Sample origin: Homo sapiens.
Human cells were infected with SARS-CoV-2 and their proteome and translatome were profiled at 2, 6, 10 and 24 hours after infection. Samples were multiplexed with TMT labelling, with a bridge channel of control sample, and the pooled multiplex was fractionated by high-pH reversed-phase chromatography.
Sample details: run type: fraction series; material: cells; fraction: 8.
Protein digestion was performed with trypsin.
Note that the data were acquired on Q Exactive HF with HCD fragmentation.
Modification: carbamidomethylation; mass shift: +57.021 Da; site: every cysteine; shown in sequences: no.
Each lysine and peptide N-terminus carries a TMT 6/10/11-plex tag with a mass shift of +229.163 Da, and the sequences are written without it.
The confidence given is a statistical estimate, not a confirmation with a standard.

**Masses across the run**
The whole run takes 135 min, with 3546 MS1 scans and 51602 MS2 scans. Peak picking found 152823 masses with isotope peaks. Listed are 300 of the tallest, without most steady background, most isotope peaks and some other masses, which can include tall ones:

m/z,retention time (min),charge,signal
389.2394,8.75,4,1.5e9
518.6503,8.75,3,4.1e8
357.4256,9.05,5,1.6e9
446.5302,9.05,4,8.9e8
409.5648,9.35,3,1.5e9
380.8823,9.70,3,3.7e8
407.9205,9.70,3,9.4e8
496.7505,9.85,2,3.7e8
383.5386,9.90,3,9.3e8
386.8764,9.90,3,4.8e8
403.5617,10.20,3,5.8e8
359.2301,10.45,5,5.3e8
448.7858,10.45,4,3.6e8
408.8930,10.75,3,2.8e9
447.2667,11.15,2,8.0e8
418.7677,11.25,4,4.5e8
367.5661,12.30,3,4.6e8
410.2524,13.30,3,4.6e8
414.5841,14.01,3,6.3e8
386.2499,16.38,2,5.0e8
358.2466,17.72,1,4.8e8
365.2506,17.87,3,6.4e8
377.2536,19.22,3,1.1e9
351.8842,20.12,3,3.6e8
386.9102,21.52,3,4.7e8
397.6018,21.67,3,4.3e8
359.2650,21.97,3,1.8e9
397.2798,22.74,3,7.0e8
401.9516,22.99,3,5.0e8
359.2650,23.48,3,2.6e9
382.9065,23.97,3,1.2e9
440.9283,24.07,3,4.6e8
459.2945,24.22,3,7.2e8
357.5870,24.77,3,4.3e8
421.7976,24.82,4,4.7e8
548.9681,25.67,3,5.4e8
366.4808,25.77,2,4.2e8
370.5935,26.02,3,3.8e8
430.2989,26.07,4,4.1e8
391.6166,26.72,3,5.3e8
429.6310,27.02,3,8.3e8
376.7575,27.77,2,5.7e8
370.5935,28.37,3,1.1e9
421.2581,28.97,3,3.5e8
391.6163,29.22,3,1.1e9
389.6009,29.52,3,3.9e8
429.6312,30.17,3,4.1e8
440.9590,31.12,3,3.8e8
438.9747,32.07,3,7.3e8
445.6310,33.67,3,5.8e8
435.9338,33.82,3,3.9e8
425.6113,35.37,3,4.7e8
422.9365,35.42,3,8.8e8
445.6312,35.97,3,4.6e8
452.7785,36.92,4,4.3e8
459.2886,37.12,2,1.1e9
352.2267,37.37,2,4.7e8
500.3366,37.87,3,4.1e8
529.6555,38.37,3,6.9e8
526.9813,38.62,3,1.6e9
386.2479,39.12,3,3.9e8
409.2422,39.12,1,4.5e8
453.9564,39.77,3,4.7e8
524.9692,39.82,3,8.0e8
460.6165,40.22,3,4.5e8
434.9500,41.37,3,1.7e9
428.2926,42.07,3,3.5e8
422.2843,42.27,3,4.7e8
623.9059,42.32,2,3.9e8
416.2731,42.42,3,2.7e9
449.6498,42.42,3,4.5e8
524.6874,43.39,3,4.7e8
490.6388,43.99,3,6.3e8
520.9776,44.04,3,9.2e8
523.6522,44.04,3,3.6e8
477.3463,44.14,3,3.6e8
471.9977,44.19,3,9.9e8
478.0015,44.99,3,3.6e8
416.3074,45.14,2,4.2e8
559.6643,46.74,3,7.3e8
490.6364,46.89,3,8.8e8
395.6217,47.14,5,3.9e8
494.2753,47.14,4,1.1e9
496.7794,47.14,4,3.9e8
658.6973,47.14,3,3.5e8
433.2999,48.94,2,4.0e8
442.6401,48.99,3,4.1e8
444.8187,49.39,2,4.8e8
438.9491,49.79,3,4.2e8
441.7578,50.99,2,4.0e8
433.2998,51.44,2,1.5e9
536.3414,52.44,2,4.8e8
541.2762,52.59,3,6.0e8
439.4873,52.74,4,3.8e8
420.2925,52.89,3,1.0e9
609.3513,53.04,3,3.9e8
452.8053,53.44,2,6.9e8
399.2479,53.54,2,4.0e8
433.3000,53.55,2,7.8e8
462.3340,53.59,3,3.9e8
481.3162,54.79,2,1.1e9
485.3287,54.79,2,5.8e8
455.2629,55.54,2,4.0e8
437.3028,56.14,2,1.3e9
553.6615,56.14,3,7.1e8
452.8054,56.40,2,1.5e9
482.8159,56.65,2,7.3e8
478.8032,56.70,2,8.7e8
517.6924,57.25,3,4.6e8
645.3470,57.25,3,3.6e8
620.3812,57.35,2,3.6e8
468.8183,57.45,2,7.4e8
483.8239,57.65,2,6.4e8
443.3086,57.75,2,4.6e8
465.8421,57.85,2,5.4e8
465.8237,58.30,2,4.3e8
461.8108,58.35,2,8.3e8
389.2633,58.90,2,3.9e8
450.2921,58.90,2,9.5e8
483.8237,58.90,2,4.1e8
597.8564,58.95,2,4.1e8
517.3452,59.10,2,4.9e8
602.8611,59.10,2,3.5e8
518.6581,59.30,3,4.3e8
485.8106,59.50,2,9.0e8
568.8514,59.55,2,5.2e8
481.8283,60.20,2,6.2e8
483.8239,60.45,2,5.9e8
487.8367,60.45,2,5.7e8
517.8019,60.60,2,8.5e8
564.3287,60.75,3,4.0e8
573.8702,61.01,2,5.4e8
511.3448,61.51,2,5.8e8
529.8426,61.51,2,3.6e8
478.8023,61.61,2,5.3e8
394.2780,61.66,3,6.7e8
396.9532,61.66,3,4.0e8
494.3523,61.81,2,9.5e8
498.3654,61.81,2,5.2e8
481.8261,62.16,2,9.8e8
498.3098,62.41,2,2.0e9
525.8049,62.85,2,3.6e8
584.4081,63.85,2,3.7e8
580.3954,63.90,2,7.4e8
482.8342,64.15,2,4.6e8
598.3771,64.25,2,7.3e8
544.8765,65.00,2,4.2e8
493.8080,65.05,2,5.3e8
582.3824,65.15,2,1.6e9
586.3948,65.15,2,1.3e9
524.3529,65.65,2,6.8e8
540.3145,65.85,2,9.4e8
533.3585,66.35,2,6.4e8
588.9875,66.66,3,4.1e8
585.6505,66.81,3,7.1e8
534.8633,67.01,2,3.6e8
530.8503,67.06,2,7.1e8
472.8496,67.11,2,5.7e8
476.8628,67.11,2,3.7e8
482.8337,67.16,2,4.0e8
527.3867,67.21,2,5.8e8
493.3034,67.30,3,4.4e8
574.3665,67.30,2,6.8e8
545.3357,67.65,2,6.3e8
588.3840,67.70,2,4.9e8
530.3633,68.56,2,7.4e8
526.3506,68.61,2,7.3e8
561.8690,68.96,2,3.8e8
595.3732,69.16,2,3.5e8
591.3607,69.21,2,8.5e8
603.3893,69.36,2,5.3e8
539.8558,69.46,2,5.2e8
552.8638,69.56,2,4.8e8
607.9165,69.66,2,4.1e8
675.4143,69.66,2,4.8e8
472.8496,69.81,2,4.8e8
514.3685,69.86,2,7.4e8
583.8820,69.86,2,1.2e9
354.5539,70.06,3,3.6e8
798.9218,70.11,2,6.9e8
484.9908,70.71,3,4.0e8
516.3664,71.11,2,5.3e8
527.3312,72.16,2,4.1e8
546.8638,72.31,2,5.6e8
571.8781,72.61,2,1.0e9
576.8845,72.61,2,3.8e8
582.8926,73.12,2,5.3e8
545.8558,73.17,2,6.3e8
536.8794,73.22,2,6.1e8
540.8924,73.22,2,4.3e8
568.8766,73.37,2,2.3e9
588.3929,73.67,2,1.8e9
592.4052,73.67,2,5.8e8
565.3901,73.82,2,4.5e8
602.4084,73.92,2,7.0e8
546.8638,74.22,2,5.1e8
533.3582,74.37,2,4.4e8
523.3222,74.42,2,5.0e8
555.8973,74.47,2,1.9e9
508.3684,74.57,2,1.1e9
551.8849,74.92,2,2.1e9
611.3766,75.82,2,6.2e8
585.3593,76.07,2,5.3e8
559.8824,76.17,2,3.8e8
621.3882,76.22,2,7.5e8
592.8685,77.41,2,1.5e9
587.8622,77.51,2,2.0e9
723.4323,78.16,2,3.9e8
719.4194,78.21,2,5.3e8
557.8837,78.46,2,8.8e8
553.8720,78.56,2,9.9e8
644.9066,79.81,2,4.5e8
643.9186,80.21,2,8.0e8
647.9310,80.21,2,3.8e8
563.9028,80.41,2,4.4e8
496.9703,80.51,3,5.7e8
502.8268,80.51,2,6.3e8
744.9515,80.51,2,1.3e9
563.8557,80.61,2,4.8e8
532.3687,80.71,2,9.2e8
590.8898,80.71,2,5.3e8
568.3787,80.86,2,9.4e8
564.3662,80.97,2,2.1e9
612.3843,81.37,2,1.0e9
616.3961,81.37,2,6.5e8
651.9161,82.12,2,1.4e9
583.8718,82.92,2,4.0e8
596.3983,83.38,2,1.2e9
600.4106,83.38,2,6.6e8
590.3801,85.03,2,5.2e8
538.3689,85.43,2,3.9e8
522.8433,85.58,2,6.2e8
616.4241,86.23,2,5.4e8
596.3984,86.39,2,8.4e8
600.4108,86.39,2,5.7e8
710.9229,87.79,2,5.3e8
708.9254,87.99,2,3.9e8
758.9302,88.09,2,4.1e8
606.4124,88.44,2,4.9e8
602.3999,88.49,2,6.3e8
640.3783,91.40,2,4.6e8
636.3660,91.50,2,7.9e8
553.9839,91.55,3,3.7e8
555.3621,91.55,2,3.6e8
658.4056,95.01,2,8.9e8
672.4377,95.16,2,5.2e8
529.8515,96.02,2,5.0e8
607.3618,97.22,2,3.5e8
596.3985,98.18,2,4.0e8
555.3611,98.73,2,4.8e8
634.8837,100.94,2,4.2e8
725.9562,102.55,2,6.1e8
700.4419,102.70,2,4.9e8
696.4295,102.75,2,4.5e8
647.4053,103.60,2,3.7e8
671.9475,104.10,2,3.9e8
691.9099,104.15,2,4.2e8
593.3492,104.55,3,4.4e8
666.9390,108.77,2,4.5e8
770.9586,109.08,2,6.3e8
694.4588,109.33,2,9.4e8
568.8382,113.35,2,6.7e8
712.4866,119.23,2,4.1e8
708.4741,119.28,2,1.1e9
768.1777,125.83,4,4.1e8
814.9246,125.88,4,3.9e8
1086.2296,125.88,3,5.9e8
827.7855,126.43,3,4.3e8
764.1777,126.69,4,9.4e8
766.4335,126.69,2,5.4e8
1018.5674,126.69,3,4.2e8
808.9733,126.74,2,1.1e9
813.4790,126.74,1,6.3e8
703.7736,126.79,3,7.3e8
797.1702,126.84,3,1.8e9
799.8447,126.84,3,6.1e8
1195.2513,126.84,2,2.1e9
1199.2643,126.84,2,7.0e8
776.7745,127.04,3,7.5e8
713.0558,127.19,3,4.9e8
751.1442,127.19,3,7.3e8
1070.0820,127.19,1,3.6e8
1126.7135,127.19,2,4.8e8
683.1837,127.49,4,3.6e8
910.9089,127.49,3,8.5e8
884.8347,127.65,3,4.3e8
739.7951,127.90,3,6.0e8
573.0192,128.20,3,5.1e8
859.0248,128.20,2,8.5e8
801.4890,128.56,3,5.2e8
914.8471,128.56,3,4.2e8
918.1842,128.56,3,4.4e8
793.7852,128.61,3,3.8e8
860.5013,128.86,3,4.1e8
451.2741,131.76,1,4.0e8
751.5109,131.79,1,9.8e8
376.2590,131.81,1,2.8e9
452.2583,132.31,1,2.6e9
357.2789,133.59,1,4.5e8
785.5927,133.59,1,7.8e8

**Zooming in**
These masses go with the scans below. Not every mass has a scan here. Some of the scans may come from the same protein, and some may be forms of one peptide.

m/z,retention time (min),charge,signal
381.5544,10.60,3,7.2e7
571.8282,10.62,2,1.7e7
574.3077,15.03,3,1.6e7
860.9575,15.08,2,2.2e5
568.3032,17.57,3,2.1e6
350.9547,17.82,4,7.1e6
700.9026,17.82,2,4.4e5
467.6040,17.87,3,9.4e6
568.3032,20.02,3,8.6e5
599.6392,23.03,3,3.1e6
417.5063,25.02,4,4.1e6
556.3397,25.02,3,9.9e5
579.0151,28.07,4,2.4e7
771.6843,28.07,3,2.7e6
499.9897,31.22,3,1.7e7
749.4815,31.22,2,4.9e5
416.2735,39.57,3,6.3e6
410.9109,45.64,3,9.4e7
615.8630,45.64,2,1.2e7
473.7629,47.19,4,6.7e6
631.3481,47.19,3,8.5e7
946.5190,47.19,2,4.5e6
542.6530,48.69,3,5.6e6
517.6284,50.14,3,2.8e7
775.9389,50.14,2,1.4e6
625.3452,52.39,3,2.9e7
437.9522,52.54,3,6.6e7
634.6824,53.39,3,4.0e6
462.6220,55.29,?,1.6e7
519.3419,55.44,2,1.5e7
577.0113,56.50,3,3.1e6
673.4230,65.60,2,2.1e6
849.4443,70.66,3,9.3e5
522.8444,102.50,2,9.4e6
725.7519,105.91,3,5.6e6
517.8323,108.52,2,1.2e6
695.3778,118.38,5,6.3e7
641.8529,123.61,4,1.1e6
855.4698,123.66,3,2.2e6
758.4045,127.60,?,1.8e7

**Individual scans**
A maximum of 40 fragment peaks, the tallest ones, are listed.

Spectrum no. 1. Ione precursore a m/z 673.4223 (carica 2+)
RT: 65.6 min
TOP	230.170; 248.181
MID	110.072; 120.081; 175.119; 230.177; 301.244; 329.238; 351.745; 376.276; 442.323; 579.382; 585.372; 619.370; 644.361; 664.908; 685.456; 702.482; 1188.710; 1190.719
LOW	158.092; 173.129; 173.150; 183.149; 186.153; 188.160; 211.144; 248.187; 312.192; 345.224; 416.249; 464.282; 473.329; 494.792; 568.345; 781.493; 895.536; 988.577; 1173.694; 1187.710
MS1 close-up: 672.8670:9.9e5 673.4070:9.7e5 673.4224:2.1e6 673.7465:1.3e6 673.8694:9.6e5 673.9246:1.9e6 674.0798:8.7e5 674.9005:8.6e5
What each peak is:
376.276  y1 +K
702.482  y4 +GIR
351.745  y4²⁺
416.249  b1 +W
644.361  b3 +LD
685.456  y4-NH3
664.908  parent-NH3²⁺
230.170  intact tag
Candidate: WLDGIRK
Match probability: 80%

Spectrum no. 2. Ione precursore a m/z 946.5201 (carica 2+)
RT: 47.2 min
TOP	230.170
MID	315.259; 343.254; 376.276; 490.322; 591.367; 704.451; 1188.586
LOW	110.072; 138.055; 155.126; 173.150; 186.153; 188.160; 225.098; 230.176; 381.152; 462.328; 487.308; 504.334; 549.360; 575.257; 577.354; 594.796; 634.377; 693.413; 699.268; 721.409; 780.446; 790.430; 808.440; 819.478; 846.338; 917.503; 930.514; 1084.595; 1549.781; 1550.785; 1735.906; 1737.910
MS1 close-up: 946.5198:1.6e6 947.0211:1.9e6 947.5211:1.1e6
What each peak is:
376.276  y1 +K
504.334  y2 +Q
591.367  y3 +S
704.451  y4 +L
819.478  y5 +D
1084.595  y7 +HQ
1549.781  y12
343.254  b1 +I
490.322  b2 +F
577.354  b3 +S
634.377  b4 +G
721.409  b5 +S
808.440  b6 +S
1188.586  b9 +HQD
594.796  b9²⁺
487.308  y2-NH3
930.514  y6-NH3
790.430  b6-H2O
315.259  a1
462.328  a2
549.360  a3
693.413  a5
780.446  a6
225.098  SH internal
381.152  HQD internal
110.072  Imm-H
230.170  intact tag
1550.785  y12+i
Candidate: IFSGSSHQDLSQK
Match probability: 99%

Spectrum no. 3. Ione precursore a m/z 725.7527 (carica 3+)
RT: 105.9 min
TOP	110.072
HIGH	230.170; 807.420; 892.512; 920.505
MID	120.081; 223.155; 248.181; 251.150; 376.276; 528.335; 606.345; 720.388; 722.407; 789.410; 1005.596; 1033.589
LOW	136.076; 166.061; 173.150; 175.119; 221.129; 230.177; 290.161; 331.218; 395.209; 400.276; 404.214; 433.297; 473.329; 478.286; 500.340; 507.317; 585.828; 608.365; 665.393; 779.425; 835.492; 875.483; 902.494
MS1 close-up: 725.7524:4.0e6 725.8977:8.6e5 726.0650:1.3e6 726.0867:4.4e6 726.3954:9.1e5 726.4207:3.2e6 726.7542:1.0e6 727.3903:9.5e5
What each peak is:
376.276  y1 +K
507.317  y2 +M
608.365  y3 +T
722.407  y4 +N
835.492  y5 +L
892.512  y6 +G
1005.596  y7 +L
331.218  b1 +T
478.286  b2 +F
606.345  b3 +Q
720.388  b4 +N
807.420  b5 +S
920.505  b6 +L
1033.589  b7 +I
585.828  b8²⁺ +H
875.483  y6-NH3
789.410  b5-H2O
902.494  b6-H2O
779.425  a5
223.155  IH-CO internal
251.150  IH internal
110.072  Imm-H
120.081  Imm-F
230.170  intact tag
Candidate: TFQNSLIHLGLNTMK
Match probability: 99%

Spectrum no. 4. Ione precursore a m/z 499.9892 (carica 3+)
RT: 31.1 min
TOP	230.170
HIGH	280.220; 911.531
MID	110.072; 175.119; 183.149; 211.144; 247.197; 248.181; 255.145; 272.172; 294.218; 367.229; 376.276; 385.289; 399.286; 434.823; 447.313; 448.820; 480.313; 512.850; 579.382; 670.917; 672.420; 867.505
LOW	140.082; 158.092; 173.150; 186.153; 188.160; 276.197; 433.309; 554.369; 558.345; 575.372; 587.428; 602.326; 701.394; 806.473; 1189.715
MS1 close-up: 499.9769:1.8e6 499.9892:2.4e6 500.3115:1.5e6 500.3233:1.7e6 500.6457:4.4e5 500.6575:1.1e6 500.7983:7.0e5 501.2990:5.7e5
What each peak is:
175.119  y1 +R
272.172  y2 +P
602.326  y5 +QTT
701.394  y6 +V
911.531  y8 +PL
587.428  b1 +K
294.218  b1²⁺
399.286  b3²⁺ +PL
448.820  b4²⁺ +V
512.850  b5²⁺ +Q
158.092  y1-NH3
255.145  y2-NH3
554.369  b6-H2O²⁺
230.170  intact tag
Candidate: KPLVQTTPR
Match probability: 99%

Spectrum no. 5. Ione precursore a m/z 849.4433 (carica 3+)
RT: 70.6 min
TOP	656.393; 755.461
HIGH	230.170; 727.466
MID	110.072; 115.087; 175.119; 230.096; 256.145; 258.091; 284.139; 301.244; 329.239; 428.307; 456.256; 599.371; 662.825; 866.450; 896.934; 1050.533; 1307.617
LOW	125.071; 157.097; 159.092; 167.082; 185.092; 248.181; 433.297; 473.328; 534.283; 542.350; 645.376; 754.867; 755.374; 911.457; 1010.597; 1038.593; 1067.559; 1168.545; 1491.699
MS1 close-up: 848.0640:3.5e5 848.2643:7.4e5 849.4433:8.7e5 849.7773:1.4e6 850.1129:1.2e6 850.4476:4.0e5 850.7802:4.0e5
What each peak is:
175.119  y1 +R
456.256  y4 +PPS
1067.559  y10
534.283  y10²⁺
662.825  y12²⁺ +PC
754.867  y14²⁺ +PS
329.239  b1 +V
428.307  b2 +V
542.350  b3 +N
599.371  b4 +G
656.393  b5 +G
755.461  b6 +V
1038.593  b8 +PW
866.450  y8-NH3
1050.533  y10-NH3
1307.617  y12-NH3
1491.699  y14-NH3
301.244  a1
727.466  a6
1010.597  a8
157.097  GV internal
167.082  PS-H2O internal
185.092  PS internal
230.096  PC-CO internal
256.145  PW-CO internal
258.091  PC internal
284.139  PW internal
159.092  Imm-W
230.170  intact tag
755.374  y14²⁺+i
Candidate: VVNGGVPWPSPCPSPSSRPPSR
Match probability: 99%

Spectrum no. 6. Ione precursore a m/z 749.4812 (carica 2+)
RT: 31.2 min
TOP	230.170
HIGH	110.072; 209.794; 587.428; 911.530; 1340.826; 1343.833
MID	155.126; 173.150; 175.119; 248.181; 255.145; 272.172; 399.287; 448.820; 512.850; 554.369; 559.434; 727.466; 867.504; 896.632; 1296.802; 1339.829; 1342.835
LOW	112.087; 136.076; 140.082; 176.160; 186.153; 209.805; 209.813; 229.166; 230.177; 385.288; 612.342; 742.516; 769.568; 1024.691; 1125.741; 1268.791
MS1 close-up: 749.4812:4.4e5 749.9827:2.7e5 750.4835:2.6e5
Same neutral mass as scan 4, in a different charge state and at about the same time. Shared peaks include that scan's b1, b4²⁺, b5²⁺, y1, y2 and y8.
What each peak is:
175.119  y1 +R
272.172  y2 +P
911.530  y8
587.428  b1 +K
896.632  b4 +PLV
448.820  b4²⁺
1024.691  b5 +Q
512.850  b5²⁺
1125.741  b6 +T
255.145  y2-NH3
554.369  b6-H2O²⁺
559.434  a1
769.568  a3
112.087  Imm-R-NH3
230.170  intact tag
Candidate: KPLVQTTPR
Match probability: 99%

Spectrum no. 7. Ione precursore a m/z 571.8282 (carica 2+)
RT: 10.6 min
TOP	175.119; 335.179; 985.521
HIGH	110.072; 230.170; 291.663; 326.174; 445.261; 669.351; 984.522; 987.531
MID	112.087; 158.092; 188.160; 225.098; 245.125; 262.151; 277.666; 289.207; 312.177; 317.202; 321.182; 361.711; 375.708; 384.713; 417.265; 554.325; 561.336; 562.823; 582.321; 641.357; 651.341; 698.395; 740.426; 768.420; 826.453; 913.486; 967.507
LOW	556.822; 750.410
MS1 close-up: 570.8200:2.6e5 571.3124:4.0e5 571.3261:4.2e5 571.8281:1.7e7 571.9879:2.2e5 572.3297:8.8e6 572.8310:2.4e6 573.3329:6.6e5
What each peak is:
175.119  y1 +R
262.151  y2 +S
561.336  y5 +SVL
698.395  y6 +H
826.453  y7 +Q
317.202  b1 +S
445.261  b2 +Q
582.321  b3 +H
669.351  b4 +S
335.179  b4²⁺
768.420  b5 +V
384.713  b5²⁺
158.092  y1-NH3
245.125  y2-NH3
651.341  b4-H2O
326.174  b4-H2O²⁺
750.410  b5-H2O
375.708  b5-H2O²⁺
289.207  a1
417.265  a2
554.325  a3
641.357  a4
740.426  a5
562.823  parent-H2O²⁺
225.098  HS internal
110.072  Imm-H
112.087  Imm-R-NH3
230.170  intact tag
Candidate: SQHSVLSR
Match probability: 99%

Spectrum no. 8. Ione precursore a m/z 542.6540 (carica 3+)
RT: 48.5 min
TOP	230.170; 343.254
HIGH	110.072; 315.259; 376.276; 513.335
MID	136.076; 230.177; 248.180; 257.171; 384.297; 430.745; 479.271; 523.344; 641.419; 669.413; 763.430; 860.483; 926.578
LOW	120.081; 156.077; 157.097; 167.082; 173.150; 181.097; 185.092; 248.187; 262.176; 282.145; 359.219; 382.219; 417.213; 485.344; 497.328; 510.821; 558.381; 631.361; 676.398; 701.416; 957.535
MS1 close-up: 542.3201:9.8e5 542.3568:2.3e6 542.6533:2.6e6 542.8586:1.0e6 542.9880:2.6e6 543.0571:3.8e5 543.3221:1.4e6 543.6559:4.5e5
What each peak is:
376.276  y1 +K
513.335  y2 +H
257.171  y2²⁺
676.398  y3 +Y
763.430  y4 +S
382.219  y4²⁺
860.483  y5 +P
430.745  y5²⁺
957.535  y6 +P
479.271  y6²⁺
343.254  b1 +I
669.413  b4 +PTQ
523.344  b3-H2O
315.259  a1
641.419  a4
157.097  PS-CO internal
167.082  PS-H2O internal
185.092  PS internal
282.145  PPS internal
110.072  Imm-H
136.076  Imm-Y
230.170  intact tag
Candidate: IPTQPPSYHK
Match probability: 99%

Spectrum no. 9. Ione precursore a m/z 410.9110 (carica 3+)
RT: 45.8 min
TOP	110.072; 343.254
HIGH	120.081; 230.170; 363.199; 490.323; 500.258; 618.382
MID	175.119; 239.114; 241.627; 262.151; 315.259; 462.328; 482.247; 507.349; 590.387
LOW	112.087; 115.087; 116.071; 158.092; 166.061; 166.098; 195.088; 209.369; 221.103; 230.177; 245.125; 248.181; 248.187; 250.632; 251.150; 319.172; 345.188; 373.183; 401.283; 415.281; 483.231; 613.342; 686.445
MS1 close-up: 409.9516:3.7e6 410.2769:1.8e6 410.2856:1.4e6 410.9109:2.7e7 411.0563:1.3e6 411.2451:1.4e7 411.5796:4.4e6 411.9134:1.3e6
What each peak is:
175.119  y1 +R
262.151  y2 +S
363.199  y3 +T
500.258  y4 +H
250.632  y4²⁺
613.342  y5 +I
343.254  b1 +I
490.323  b2 +F
618.382  b3 +Q
158.092  y1-NH3
245.125  y2-NH3
345.188  y3-H2O
482.247  y4-H2O
483.231  y4-NH3
241.627  y4-H2O²⁺
315.259  a1
462.328  a2
590.387  a3
221.103  HT-H2O internal
239.114  HT internal
251.150  IH internal
110.072  Imm-H
112.087  Imm-R-NH3
120.081  Imm-F
230.170  intact tag
Candidate: IFQIHTSR
Match probability: 99%

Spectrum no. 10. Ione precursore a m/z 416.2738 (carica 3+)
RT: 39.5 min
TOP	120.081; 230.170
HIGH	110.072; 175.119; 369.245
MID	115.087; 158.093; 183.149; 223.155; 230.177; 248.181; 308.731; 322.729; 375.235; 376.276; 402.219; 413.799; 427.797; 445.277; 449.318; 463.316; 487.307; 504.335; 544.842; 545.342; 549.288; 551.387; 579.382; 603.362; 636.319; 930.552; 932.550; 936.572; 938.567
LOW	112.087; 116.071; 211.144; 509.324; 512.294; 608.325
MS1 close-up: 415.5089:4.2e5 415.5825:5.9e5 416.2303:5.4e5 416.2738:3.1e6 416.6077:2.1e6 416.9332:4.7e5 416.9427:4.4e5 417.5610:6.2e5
What each peak is:
175.119  y1 +R
603.362  y5
322.729  b2²⁺ +GK
427.797  b4²⁺ +PL
463.316  b5²⁺ +A
158.093  y1-NH3
112.087  Imm-R-NH3
120.081  Imm-F
230.170  intact tag
Candidate: GKPLAFR
Match probability: 95%

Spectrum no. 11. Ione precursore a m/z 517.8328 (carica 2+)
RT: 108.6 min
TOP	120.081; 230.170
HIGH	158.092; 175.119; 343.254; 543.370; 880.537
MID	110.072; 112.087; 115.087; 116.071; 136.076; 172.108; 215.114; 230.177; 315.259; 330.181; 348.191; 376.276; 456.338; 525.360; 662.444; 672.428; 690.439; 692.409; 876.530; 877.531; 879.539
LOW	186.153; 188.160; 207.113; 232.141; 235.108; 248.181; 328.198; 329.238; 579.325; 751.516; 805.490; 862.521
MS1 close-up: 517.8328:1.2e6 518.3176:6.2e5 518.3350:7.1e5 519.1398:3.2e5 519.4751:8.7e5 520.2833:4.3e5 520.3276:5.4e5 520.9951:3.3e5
What each peak is:
175.119  y1 +R
232.141  y2 +G
579.325  y5 +SFL
692.409  y6 +L
343.254  b1 +L
456.338  b2 +L
543.370  b3 +S
690.439  b4 +F
158.092  y1-NH3
215.114  y2-NH3
328.198  y3-NH3
525.360  b3-H2O
672.428  b4-H2O
315.259  a1
662.444  a4
207.113  SF-CO internal
235.108  SF internal
330.181  LSF-H2O internal
348.191  LSF internal
112.087  Imm-R-NH3
120.081  Imm-F
230.170  intact tag
Candidate: LLSFLGR
Match probability: 99%

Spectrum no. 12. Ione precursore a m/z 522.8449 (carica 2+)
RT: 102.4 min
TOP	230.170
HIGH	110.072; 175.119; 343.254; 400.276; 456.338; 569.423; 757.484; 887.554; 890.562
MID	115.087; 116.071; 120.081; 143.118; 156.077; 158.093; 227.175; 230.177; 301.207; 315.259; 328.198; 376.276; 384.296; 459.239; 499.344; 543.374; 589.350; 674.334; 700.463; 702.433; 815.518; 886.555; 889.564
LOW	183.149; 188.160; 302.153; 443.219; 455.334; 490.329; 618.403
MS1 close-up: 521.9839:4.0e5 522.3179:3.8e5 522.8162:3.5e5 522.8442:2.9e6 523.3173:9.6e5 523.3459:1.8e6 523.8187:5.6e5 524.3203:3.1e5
What each peak is:
175.119  y1 +R
589.350  y5
702.433  y6 +L
343.254  b1 +I
456.338  b2 +L
569.423  b3 +L
700.463  b4 +M
757.484  b5 +G
158.093  y1-NH3
328.198  y3-NH3
459.239  y4-NH3
315.259  a1
302.153  LMG internal
230.170  intact tag
Candidate: ILLMGLR
Match probability: 99%

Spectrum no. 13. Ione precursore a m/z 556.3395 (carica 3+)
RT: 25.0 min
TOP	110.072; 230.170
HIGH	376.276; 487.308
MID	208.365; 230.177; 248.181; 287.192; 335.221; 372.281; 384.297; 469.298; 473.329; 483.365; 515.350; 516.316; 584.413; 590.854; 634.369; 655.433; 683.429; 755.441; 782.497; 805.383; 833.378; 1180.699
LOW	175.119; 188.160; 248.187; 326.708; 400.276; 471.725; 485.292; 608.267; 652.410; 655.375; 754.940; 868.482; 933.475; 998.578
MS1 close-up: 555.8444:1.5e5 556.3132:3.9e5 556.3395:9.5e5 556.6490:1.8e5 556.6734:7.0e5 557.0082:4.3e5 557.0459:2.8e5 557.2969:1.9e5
What each peak is:
376.276  y1 +K
335.221  y3²⁺ +HR
1180.699  y8
590.854  y8²⁺
634.369  y9²⁺ +S
287.192  b1 +G
400.276  b2 +I
487.308  b3 +S
683.429  b5 +PV
782.497  b6 +V
998.578  b8 +SE
515.350  y2-NH3
652.410  y3-NH3
326.708  y3-NH3²⁺
868.482  y5-NH3
469.298  b3-H2O
372.281  a2
655.433  a5
110.072  Imm-H
230.170  intact tag
Candidate: GISPVVSEHRK
Match probability: 99%

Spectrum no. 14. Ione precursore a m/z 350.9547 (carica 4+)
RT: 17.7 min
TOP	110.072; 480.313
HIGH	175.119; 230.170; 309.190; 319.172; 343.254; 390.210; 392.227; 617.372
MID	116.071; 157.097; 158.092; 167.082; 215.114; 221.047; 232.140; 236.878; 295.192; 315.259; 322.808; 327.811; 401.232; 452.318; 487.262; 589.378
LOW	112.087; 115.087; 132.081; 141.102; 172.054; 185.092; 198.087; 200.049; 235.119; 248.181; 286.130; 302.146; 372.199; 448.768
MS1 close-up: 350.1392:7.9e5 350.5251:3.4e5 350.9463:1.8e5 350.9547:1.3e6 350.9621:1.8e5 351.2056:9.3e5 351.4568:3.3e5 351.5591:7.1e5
What each peak is:
175.119  y1 +R
232.140  y2 +G
319.172  y3 +S
390.210  y4 +A
487.262  y5 +P
343.254  b1 +I
480.313  b2 +H
617.372  b3 +H
309.190  b3²⁺
401.232  b5²⁺ +PS
158.092  y1-NH3
215.114  y2-NH3
302.146  y3-NH3
372.199  y4-H2O
392.227  b5-H2O²⁺
448.768  b6-H2O²⁺
315.259  a1
452.318  a2
589.378  a3
157.097  PS-CO internal
167.082  PS-H2O internal
185.092  PS internal
235.119  HP internal
110.072  Imm-H
112.087  Imm-R-NH3
230.170  intact tag
Candidate: IHHPSLPASGR
Match probability: 99%

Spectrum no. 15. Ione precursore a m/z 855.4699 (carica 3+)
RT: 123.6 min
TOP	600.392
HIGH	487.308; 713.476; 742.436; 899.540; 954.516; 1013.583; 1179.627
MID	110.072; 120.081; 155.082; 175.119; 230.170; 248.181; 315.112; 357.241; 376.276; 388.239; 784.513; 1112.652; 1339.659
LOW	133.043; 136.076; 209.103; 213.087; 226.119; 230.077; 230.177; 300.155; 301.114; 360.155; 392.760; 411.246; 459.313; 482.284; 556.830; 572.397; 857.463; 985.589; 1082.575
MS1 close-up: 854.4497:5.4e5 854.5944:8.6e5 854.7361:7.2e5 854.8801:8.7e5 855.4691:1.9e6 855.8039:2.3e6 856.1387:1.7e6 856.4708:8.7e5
What each peak is:
175.119  y1 +R
411.246  y3 +HV
482.284  y4 +A
742.436  y6 +FL
857.463  y7 +D
954.516  y8 +P
1082.575  y10 +GA
1179.627  y11 +P
1339.659  y12 +C
388.239  b2 +GT
487.308  b3 +V
600.392  b4 +L
713.476  b5 +L
784.513  b6 +A
899.540  b7 +D
1013.583  b8 +N
1112.652  b9 +V
459.313  a3
572.397  a4
985.589  a8
155.082  PG internal
209.103  AH internal
213.087  PD internal
226.119  PGA internal
230.077  DN internal
300.155  LAD internal
301.114  ADN internal
315.112  CPG internal
360.155  PDF internal
110.072  Imm-H
120.081  Imm-F
133.043  Imm-C(cam)
230.170  intact tag
Candidate: GTVLLADNVICPGAPDFLAHVR
Match probability: 99%

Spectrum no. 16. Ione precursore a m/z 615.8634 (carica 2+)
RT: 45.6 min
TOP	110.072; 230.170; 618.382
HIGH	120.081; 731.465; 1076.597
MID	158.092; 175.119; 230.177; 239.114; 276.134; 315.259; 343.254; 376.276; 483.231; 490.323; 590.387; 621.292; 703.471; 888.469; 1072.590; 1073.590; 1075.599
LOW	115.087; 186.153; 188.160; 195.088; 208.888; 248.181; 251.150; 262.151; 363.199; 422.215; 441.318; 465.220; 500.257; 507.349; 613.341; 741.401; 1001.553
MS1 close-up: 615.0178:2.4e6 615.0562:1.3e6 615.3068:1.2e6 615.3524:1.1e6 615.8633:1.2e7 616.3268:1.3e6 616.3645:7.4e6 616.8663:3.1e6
The same neutral mass as scan 9, in a different charge state and at about the same time. Shared peaks include that scan's b1, b2, b3, y1, y2, y3, y4 and y5.
What each peak is:
175.119  y1 +R
262.151  y2 +S
363.199  y3 +T
500.257  y4 +H
613.341  y5 +I
741.401  y6 +Q
888.469  y7 +F
343.254  b1 +I
490.323  b2 +F
618.382  b3 +Q
731.465  b4 +I
158.092  y1-NH3
483.231  y4-NH3
315.259  a1
590.387  a3
703.471  a4
239.114  HT internal
251.150  IH internal
276.134  FQ internal
110.072  Imm-H
120.081  Imm-F
230.170  intact tag
Candidate: IFQIHTSR
Match probability: 99%

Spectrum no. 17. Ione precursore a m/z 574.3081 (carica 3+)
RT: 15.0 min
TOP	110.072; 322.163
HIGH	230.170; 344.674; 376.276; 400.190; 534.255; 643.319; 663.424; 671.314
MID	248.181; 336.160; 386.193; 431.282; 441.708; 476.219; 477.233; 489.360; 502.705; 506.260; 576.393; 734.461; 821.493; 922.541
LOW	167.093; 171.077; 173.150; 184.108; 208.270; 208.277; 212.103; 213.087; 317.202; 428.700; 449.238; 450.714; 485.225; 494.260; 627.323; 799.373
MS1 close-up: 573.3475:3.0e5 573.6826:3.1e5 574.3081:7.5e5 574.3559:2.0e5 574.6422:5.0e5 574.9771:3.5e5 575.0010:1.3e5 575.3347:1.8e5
What each peak is:
376.276  y1 +K
489.360  y2 +L
576.393  y3 +S
663.424  y4 +S
734.461  y5 +A
821.493  y6 +S
922.541  y7 +T
317.202  b1 +S
477.233  b2 +C
534.255  b3 +G
671.314  b4 +H
336.160  b4²⁺
799.373  b5 +Q
400.190  b5²⁺
450.714  b6²⁺ +T
441.708  b6-H2O²⁺
485.225  b7-H2O²⁺
449.238  a2
506.260  a3
643.319  a4
110.072  Imm-H
230.170  intact tag
Candidate: SCGHQTSASSLK
Match probability: 99%

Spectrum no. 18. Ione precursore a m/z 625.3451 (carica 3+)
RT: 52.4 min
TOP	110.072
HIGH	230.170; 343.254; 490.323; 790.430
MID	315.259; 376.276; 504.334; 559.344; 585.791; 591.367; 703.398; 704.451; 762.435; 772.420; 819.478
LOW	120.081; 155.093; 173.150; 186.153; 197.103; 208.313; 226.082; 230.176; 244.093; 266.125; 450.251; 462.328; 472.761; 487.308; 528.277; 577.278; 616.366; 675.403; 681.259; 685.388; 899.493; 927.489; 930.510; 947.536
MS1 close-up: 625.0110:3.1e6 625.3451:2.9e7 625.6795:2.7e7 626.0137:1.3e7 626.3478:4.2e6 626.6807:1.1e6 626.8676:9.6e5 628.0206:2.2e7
Against scan 2, this peptide measures about 18.01 Da lighter. Recurring here: that scan's b1, b2, y1, y2, y3, y4 and y5. Shifted by that mass, divided by the ion's charge: scan 2's b3 to 559.344, b4 to 616.366, b5 to 703.398, b6 to 790.430, b9²⁺ to 585.791.
What each peak is:
376.276  y1 +K
504.334  y2 +Q
591.367  y3 +S
704.451  y4 +L
819.478  y5 +D
947.536  y6 +Q
343.254  b1 +I
490.323  b2 +F
559.344  b3 +S[-18.0106]
616.366  b4 +G
703.398  b5 +S
790.430  b6 +S
927.489  b7 +H
528.277  b8²⁺ +Q
585.791  b9²⁺ +D
487.308  y2-NH3
930.510  y6-NH3
685.388  b5-H2O
772.420  b6-H2O
577.278  b9-NH3²⁺
315.259  a1
462.328  a2
675.403  a5
762.435  a6
899.493  a7
244.093  QD internal
266.125  HQ internal
110.072  Imm-H
120.081  Imm-F
230.170  intact tag
Candidate: IFS[-18.0106]GSSHQDLSQK
Match probability: 80%
Other possibilities: IFSGS[-18.0106]SHQDLSQK - 5%
Same sequence; the site is what is uncertain.

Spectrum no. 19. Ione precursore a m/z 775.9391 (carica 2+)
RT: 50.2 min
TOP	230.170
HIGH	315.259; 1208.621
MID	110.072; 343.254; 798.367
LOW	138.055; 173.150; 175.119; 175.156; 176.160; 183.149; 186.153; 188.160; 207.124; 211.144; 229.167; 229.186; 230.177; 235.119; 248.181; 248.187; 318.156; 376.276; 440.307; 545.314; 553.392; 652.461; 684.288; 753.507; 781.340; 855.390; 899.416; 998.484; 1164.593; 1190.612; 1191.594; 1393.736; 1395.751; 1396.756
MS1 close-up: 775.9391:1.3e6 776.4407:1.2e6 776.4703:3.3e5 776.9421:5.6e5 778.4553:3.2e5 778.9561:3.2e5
What each peak is:
175.119  y1 +R
798.367  y6
899.416  y7 +T
998.484  y8 +V
1208.621  y10 +PL
343.254  b1 +L
440.307  b2 +P
553.392  b3 +L
652.461  b4 +V
753.507  b5 +T
684.288  y5-NH3
781.340  y6-NH3
1190.612  y10-H2O
1191.594  y10-NH3
315.259  a1
183.149  PL-CO internal
207.124  PH-CO internal
211.144  PL internal
235.119  PH internal
110.072  Imm-H
230.170  intact tag
Candidate: LPLVTPHTQCR
Match probability: 99%

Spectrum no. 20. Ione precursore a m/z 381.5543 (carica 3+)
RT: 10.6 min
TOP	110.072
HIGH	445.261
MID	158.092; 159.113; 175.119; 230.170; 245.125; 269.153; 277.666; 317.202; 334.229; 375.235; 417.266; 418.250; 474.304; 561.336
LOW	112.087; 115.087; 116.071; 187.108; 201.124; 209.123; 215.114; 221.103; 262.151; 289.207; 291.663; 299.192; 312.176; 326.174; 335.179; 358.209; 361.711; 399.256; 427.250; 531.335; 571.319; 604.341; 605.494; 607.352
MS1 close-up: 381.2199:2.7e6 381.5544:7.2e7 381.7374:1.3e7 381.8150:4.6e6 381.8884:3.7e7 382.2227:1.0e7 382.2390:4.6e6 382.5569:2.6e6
Same neutral mass as scan 7, in a different charge state and at about the same time. The peaks in common include that scan's b1, b2, b4²⁺, y1, y2 and y5.
What each peak is:
175.119  y1 +R
262.151  y2 +S
375.235  y3 +L
474.304  y4 +V
561.336  y5 +S
317.202  b1 +S
445.261  b2 +Q
291.663  b3²⁺ +H
335.179  b4²⁺ +S
158.092  y1-NH3
245.125  y2-NH3
358.209  y3-NH3
427.250  b2-H2O
326.174  b4-H2O²⁺
289.207  a1
417.266  a2
159.113  SV-CO internal
187.108  SV internal
201.124  LS internal
110.072  Imm-H
112.087  Imm-R-NH3
230.170  intact tag
Candidate: SQHSVLSR
Match probability: 99%

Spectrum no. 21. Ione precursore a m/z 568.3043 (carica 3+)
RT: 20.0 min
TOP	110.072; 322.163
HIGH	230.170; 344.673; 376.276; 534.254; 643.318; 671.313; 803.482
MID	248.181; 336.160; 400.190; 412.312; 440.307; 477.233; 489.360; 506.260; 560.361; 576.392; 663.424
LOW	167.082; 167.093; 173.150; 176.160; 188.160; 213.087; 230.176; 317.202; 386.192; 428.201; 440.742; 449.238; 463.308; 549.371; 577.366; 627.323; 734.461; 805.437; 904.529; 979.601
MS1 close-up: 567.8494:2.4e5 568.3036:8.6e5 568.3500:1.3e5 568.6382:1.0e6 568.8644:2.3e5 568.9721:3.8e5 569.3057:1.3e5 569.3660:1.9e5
Against scan 17, the neutral mass is about 18.01 Da lighter. Shared peaks include that scan's b4, b4²⁺, b5²⁺, y1, y2, y3, y4 and y5. Shifted by that mass: scan 17's y6 to 803.482, y7 to 904.529.
What each peak is:
376.276  y1 +K
489.360  y2 +L
576.392  y3 +S
663.424  y4 +S
734.461  y5 +A
803.482  y6 +S[-18.0106]
904.529  y7 +T
317.202  b1 +S
477.233  b2 +C
534.254  b3 +G
671.313  b4 +H
336.160  b4²⁺
400.190  b5²⁺ +Q
449.238  a2
506.260  a3
643.318  a4
110.072  Imm-H
230.170  intact tag
Candidate: SCGHQTS[-18.0106]ASSLK
Match probability: 90%

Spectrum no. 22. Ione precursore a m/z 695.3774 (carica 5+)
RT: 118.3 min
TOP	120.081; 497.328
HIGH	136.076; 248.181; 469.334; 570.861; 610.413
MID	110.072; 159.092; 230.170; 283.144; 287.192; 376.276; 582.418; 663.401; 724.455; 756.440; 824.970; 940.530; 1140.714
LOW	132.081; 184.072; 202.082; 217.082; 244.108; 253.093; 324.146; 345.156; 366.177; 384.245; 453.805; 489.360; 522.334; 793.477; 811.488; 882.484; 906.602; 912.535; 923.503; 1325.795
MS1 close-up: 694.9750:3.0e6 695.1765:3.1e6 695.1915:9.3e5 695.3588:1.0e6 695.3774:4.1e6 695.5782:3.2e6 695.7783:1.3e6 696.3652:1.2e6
What each peak is: -
Candidate: no reliable match

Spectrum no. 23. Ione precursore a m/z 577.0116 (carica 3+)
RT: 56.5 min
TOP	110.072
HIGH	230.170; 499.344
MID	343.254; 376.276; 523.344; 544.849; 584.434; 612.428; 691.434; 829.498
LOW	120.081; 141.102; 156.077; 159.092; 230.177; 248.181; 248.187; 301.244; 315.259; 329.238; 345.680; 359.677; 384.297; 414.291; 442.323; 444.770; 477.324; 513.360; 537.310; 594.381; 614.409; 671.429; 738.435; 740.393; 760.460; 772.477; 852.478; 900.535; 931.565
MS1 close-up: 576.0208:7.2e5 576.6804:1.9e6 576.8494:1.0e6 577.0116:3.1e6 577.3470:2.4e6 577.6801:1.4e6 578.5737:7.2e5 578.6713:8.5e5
What each peak is:
376.276  y1 +K
477.324  y2 +T
738.435  y5 +GGF
852.478  y6 +N
343.254  b1 +L
442.323  b2 +V
499.344  b3 +G
612.428  b4 +I
315.259  a1
584.434  a4
110.072  Imm-H
120.081  Imm-F
230.170  intact tag
Candidate: LVGIHQNGGFTK
Match probability: 99%

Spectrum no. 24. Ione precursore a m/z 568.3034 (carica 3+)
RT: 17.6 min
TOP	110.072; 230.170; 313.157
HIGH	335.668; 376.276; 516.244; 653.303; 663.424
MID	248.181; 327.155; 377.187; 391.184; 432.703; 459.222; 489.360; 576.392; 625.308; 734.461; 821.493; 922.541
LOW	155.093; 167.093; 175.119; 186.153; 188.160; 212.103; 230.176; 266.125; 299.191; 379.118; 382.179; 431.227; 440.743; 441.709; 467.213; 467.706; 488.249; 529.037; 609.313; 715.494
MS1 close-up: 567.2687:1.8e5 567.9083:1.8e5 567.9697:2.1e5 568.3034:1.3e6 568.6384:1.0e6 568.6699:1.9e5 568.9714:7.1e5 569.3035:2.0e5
Same precursor as scan 21, but 2 min earlier. A modification may sit on another residue here, which would move the fragments between the two sites. Recurring here: that scan's y1, y2, y3, y4 and y5.
What each peak is:
376.276  y1 +K
489.360  y2 +L
576.392  y3 +S
663.424  y4 +S
734.461  y5 +A
821.493  y6 +S
922.541  y7 +T
299.191  b1 +S[-18.0106]
459.222  b2 +C
516.244  b3 +G
653.303  b4 +H
327.155  b4²⁺
391.184  b5²⁺ +Q
441.709  b6²⁺ +T
382.179  b5-H2O²⁺
432.703  b6-H2O²⁺
431.227  a2
488.249  a3
625.308  a4
266.125  HQ internal
110.072  Imm-H
230.170  intact tag
Candidate: S[-18.0106]CGHQTSASSLK
Match probability: 90%

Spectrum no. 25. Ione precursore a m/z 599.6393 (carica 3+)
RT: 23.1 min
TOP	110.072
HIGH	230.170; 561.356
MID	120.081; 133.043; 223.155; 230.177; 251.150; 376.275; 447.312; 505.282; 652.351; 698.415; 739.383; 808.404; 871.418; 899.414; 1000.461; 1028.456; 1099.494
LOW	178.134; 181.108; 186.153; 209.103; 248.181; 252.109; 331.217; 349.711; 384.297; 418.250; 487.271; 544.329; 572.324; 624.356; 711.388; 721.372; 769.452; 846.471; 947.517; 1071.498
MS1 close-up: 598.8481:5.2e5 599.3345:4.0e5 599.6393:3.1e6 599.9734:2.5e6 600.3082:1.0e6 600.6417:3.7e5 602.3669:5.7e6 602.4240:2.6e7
What each peak is:
376.275  y1 +K
447.312  y2 +A
561.356  y3 +N
698.415  y4 +H
349.711  y4²⁺
769.452  y5 +A
331.217  b1 +T
418.250  b2 +S
505.282  b3 +S
652.351  b4 +F
739.383  b5 +S
899.414  b6 +C
1028.456  b7 +E
1099.494  b8 +A
544.329  y3-NH3
487.271  b3-H2O
721.372  b5-H2O
624.356  a4
711.388  a5
871.418  a6
1000.461  a7
1071.498  a8
181.108  AH-CO internal
209.103  AH internal
252.109  HN internal
110.072  Imm-H
120.081  Imm-F
133.043  Imm-C(cam)
230.170  intact tag
Candidate: TSSFSCEAHNAK
Match probability: 99%

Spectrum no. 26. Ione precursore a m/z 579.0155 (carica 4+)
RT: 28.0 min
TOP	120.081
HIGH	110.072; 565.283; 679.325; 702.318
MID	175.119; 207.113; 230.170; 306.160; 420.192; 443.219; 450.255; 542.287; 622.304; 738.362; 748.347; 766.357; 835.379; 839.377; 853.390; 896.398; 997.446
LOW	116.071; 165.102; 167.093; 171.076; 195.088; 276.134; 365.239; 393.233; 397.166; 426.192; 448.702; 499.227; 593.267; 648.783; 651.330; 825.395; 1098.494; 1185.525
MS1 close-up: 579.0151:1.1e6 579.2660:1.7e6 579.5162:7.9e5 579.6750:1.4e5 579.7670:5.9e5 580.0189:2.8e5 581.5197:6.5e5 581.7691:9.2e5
What each peak is:
175.119  y1 +R
306.160  y2 +M
443.219  y3 +H
542.287  y4 +V
702.318  y5 +C
839.377  y6 +H
420.192  y6²⁺
896.398  y7 +G
448.702  y7²⁺
997.446  y8 +T
499.227  y8²⁺
1098.494  y9 +T
1185.525  y10 +S
593.267  y10²⁺
393.233  b1 +Y
450.255  b2 +G
565.283  b3 +D
622.304  b4 +G
679.325  b5 +G
766.357  b6 +S
853.390  b7 +S
426.192  y3-NH3
648.783  y11-NH3²⁺
748.347  b6-H2O
835.379  b7-H2O
365.239  a1
651.330  a5
738.362  a6
825.395  a7
167.093  GH-CO internal
195.088  GH internal
276.134  FQ internal
397.166  HCV internal
110.072  Imm-H
120.081  Imm-F
230.170  intact tag
Candidate: YGDGGSSFQSTTGHCVHMR
Match probability: 99%

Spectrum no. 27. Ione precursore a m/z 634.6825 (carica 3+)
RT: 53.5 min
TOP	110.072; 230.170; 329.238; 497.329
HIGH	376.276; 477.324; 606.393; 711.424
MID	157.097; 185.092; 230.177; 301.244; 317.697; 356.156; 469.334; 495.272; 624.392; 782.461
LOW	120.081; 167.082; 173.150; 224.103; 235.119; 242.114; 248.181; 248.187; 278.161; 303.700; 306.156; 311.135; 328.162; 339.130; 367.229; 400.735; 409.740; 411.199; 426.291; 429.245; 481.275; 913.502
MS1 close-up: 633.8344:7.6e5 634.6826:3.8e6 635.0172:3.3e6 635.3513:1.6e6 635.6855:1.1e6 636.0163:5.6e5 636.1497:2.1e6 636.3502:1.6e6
What each peak is:
376.276  y1 +K
477.324  y2 +T
624.392  y3 +F
711.424  y4 +S
782.461  y5 +A
913.502  y6 +M
329.238  b1 +V
426.291  b2 +P
497.329  b3 +A
317.697  b4²⁺ +H
409.740  b6²⁺ +PS
495.272  b8²⁺ +GN
400.735  b6-H2O²⁺
429.245  b7-H2O²⁺
301.244  a1
469.334  a3
157.097  PS-CO internal
167.082  PS-H2O internal
185.092  PS internal
224.103  PSG-H2O internal
235.119  HP internal
242.114  PSG internal
306.156  PAH internal
356.156  PSGN internal
110.072  Imm-H
120.081  Imm-F
230.170  intact tag
Candidate: VPAHPSGNMASFTK
Match probability: 99%

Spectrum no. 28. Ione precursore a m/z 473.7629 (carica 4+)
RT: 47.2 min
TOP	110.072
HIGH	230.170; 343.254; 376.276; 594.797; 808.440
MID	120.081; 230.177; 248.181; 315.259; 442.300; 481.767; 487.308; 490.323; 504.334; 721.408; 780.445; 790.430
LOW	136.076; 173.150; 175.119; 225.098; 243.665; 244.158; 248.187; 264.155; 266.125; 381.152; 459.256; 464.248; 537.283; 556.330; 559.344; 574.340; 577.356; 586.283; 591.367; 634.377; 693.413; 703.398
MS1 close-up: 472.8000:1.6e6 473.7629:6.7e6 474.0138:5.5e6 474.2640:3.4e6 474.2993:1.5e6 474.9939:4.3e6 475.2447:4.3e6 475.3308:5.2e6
The same neutral mass as scan 2, at another charge and at about the same time. Shared peaks include that scan's b3, b4, b5, b6, b9²⁺, y1, y2 and y3.
What each peak is:
376.276  y1 +K
504.334  y2 +Q
591.367  y3 +S
343.254  b1 +I
490.323  b2 +F
577.356  b3 +S
634.377  b4 +G
721.408  b5 +S
808.440  b6 +S
537.283  b8²⁺ +HQ
594.797  b9²⁺ +D
487.308  y2-NH3
244.158  y2-NH3²⁺
574.340  y3-NH3
559.344  b3-H2O
703.398  b5-H2O
790.430  b6-H2O
464.248  b7-H2O²⁺
586.283  b9-NH3²⁺
315.259  a1
693.413  a5
780.445  a6
225.098  SH internal
266.125  HQ internal
381.152  HQD internal
110.072  Imm-H
120.081  Imm-F
230.170  intact tag
Candidate: IFSGSSHQDLSQK
Match probability: 99%

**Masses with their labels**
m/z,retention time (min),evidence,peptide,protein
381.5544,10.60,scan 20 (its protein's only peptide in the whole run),SQHSVLSR,STX3 (rests on one peptide)
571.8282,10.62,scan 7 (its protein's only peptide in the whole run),SQHSVLSR,STX3 (rests on one peptide)
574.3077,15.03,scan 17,SCGHQTSASSLK,RRAGC
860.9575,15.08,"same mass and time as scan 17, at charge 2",SCGHQTSASSLK,RRAGC
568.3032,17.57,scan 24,S[-18.0106]CGHQTSASSLK,RRAGC
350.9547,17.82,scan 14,IHHPSLPASGR,TAPBP
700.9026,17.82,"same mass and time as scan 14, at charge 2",IHHPSLPASGR,TAPBP
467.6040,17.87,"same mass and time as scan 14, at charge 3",IHHPSLPASGR,TAPBP
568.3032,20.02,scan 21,SCGHQTS[-18.0106]ASSLK,RRAGC
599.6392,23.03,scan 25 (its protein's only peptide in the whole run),TSSFSCEAHNAK,AXL (rests on one peptide)
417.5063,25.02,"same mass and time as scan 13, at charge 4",GISPVVSEHRK,ATXN2
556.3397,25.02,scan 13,GISPVVSEHRK,ATXN2
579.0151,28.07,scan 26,YGDGGSSFQSTTGHCVHMR,HNRNPH2
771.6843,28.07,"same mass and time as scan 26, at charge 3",YGDGGSSFQSTTGHCVHMR,HNRNPH2
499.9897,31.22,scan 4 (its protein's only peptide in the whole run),KPLVQTTPR,RNF121 (rests on one peptide)
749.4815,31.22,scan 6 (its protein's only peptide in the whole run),KPLVQTTPR,RNF121 (rests on one peptide)
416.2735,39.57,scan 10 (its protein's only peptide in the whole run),GKPLAFR,MMAA (rests on one peptide)
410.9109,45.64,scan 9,IFQIHTSR,PSMC1
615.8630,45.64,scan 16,IFQIHTSR,PSMC1
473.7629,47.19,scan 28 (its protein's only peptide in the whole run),IFSGSSHQDLSQK,PRPS1 (or a close relative) (rests on one peptide)
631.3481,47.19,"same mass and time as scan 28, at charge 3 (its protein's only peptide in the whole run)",IFSGSSHQDLSQK,PRPS1 (or a close relative) (rests on one peptide)
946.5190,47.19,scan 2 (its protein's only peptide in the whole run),IFSGSSHQDLSQK,PRPS1 (or a close relative) (rests on one peptide)
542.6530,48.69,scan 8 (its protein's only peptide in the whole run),IPTQPPSYHK,GORASP1 (rests on one peptide)
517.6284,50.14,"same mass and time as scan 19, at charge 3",LPLVTPHTQCR,PSMC1
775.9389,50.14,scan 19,LPLVTPHTQCR,PSMC1
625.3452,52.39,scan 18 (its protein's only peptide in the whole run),IFS[-18.0106]GSSHQDLSQK (site uncertain),PRPS1 (or a close relative) (rests on one peptide)
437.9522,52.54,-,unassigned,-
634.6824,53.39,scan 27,VPAHPSGNMASFTK,RXRA
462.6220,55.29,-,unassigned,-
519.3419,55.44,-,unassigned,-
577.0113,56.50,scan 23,LVGIHQNGGFTK,WLS
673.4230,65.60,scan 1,WLDGIRK (uncertain),"UQCRB, if the peptide is right"
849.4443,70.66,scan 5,VVNGGVPWPSPCPSPSSRPPSR,ATXN2
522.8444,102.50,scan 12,ILLMGLR,RRAGC (or a close relative)
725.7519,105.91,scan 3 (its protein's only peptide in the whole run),TFQNSLIHLGLNTMK,AFG2A (rests on one peptide)
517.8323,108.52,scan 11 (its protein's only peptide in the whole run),LLSFLGR,SLC22A11 (or a close relative) (rests on one peptide)
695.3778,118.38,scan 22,unassigned,-
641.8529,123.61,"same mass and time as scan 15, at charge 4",GTVLLADNVICPGAPDFLAHVR,COMT
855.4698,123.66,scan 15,GTVLLADNVICPGAPDFLAHVR,COMT
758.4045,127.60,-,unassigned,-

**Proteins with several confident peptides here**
- Scans 5 and 13: 2 peptides of Ataxin-2 (ATXN2, Q99700). These scans cover residues 545-566 and 782-792 of its 1313 residues.
- Scans 9, 16 and 19: 2 peptides of 26S proteasome regulatory subunit 4 (PSMC1, P62191). These scans cover residues 49-59 and 364-371 of its 440 residues.
- Scans 12, 17, 21 and 24: 2 peptides of Ras-related GTP-binding protein C (RRAGC, Q9HB90). These scans cover residues 64-70 and 376-387 of its 399 residues. 1 of the peptides could also come from a close relative.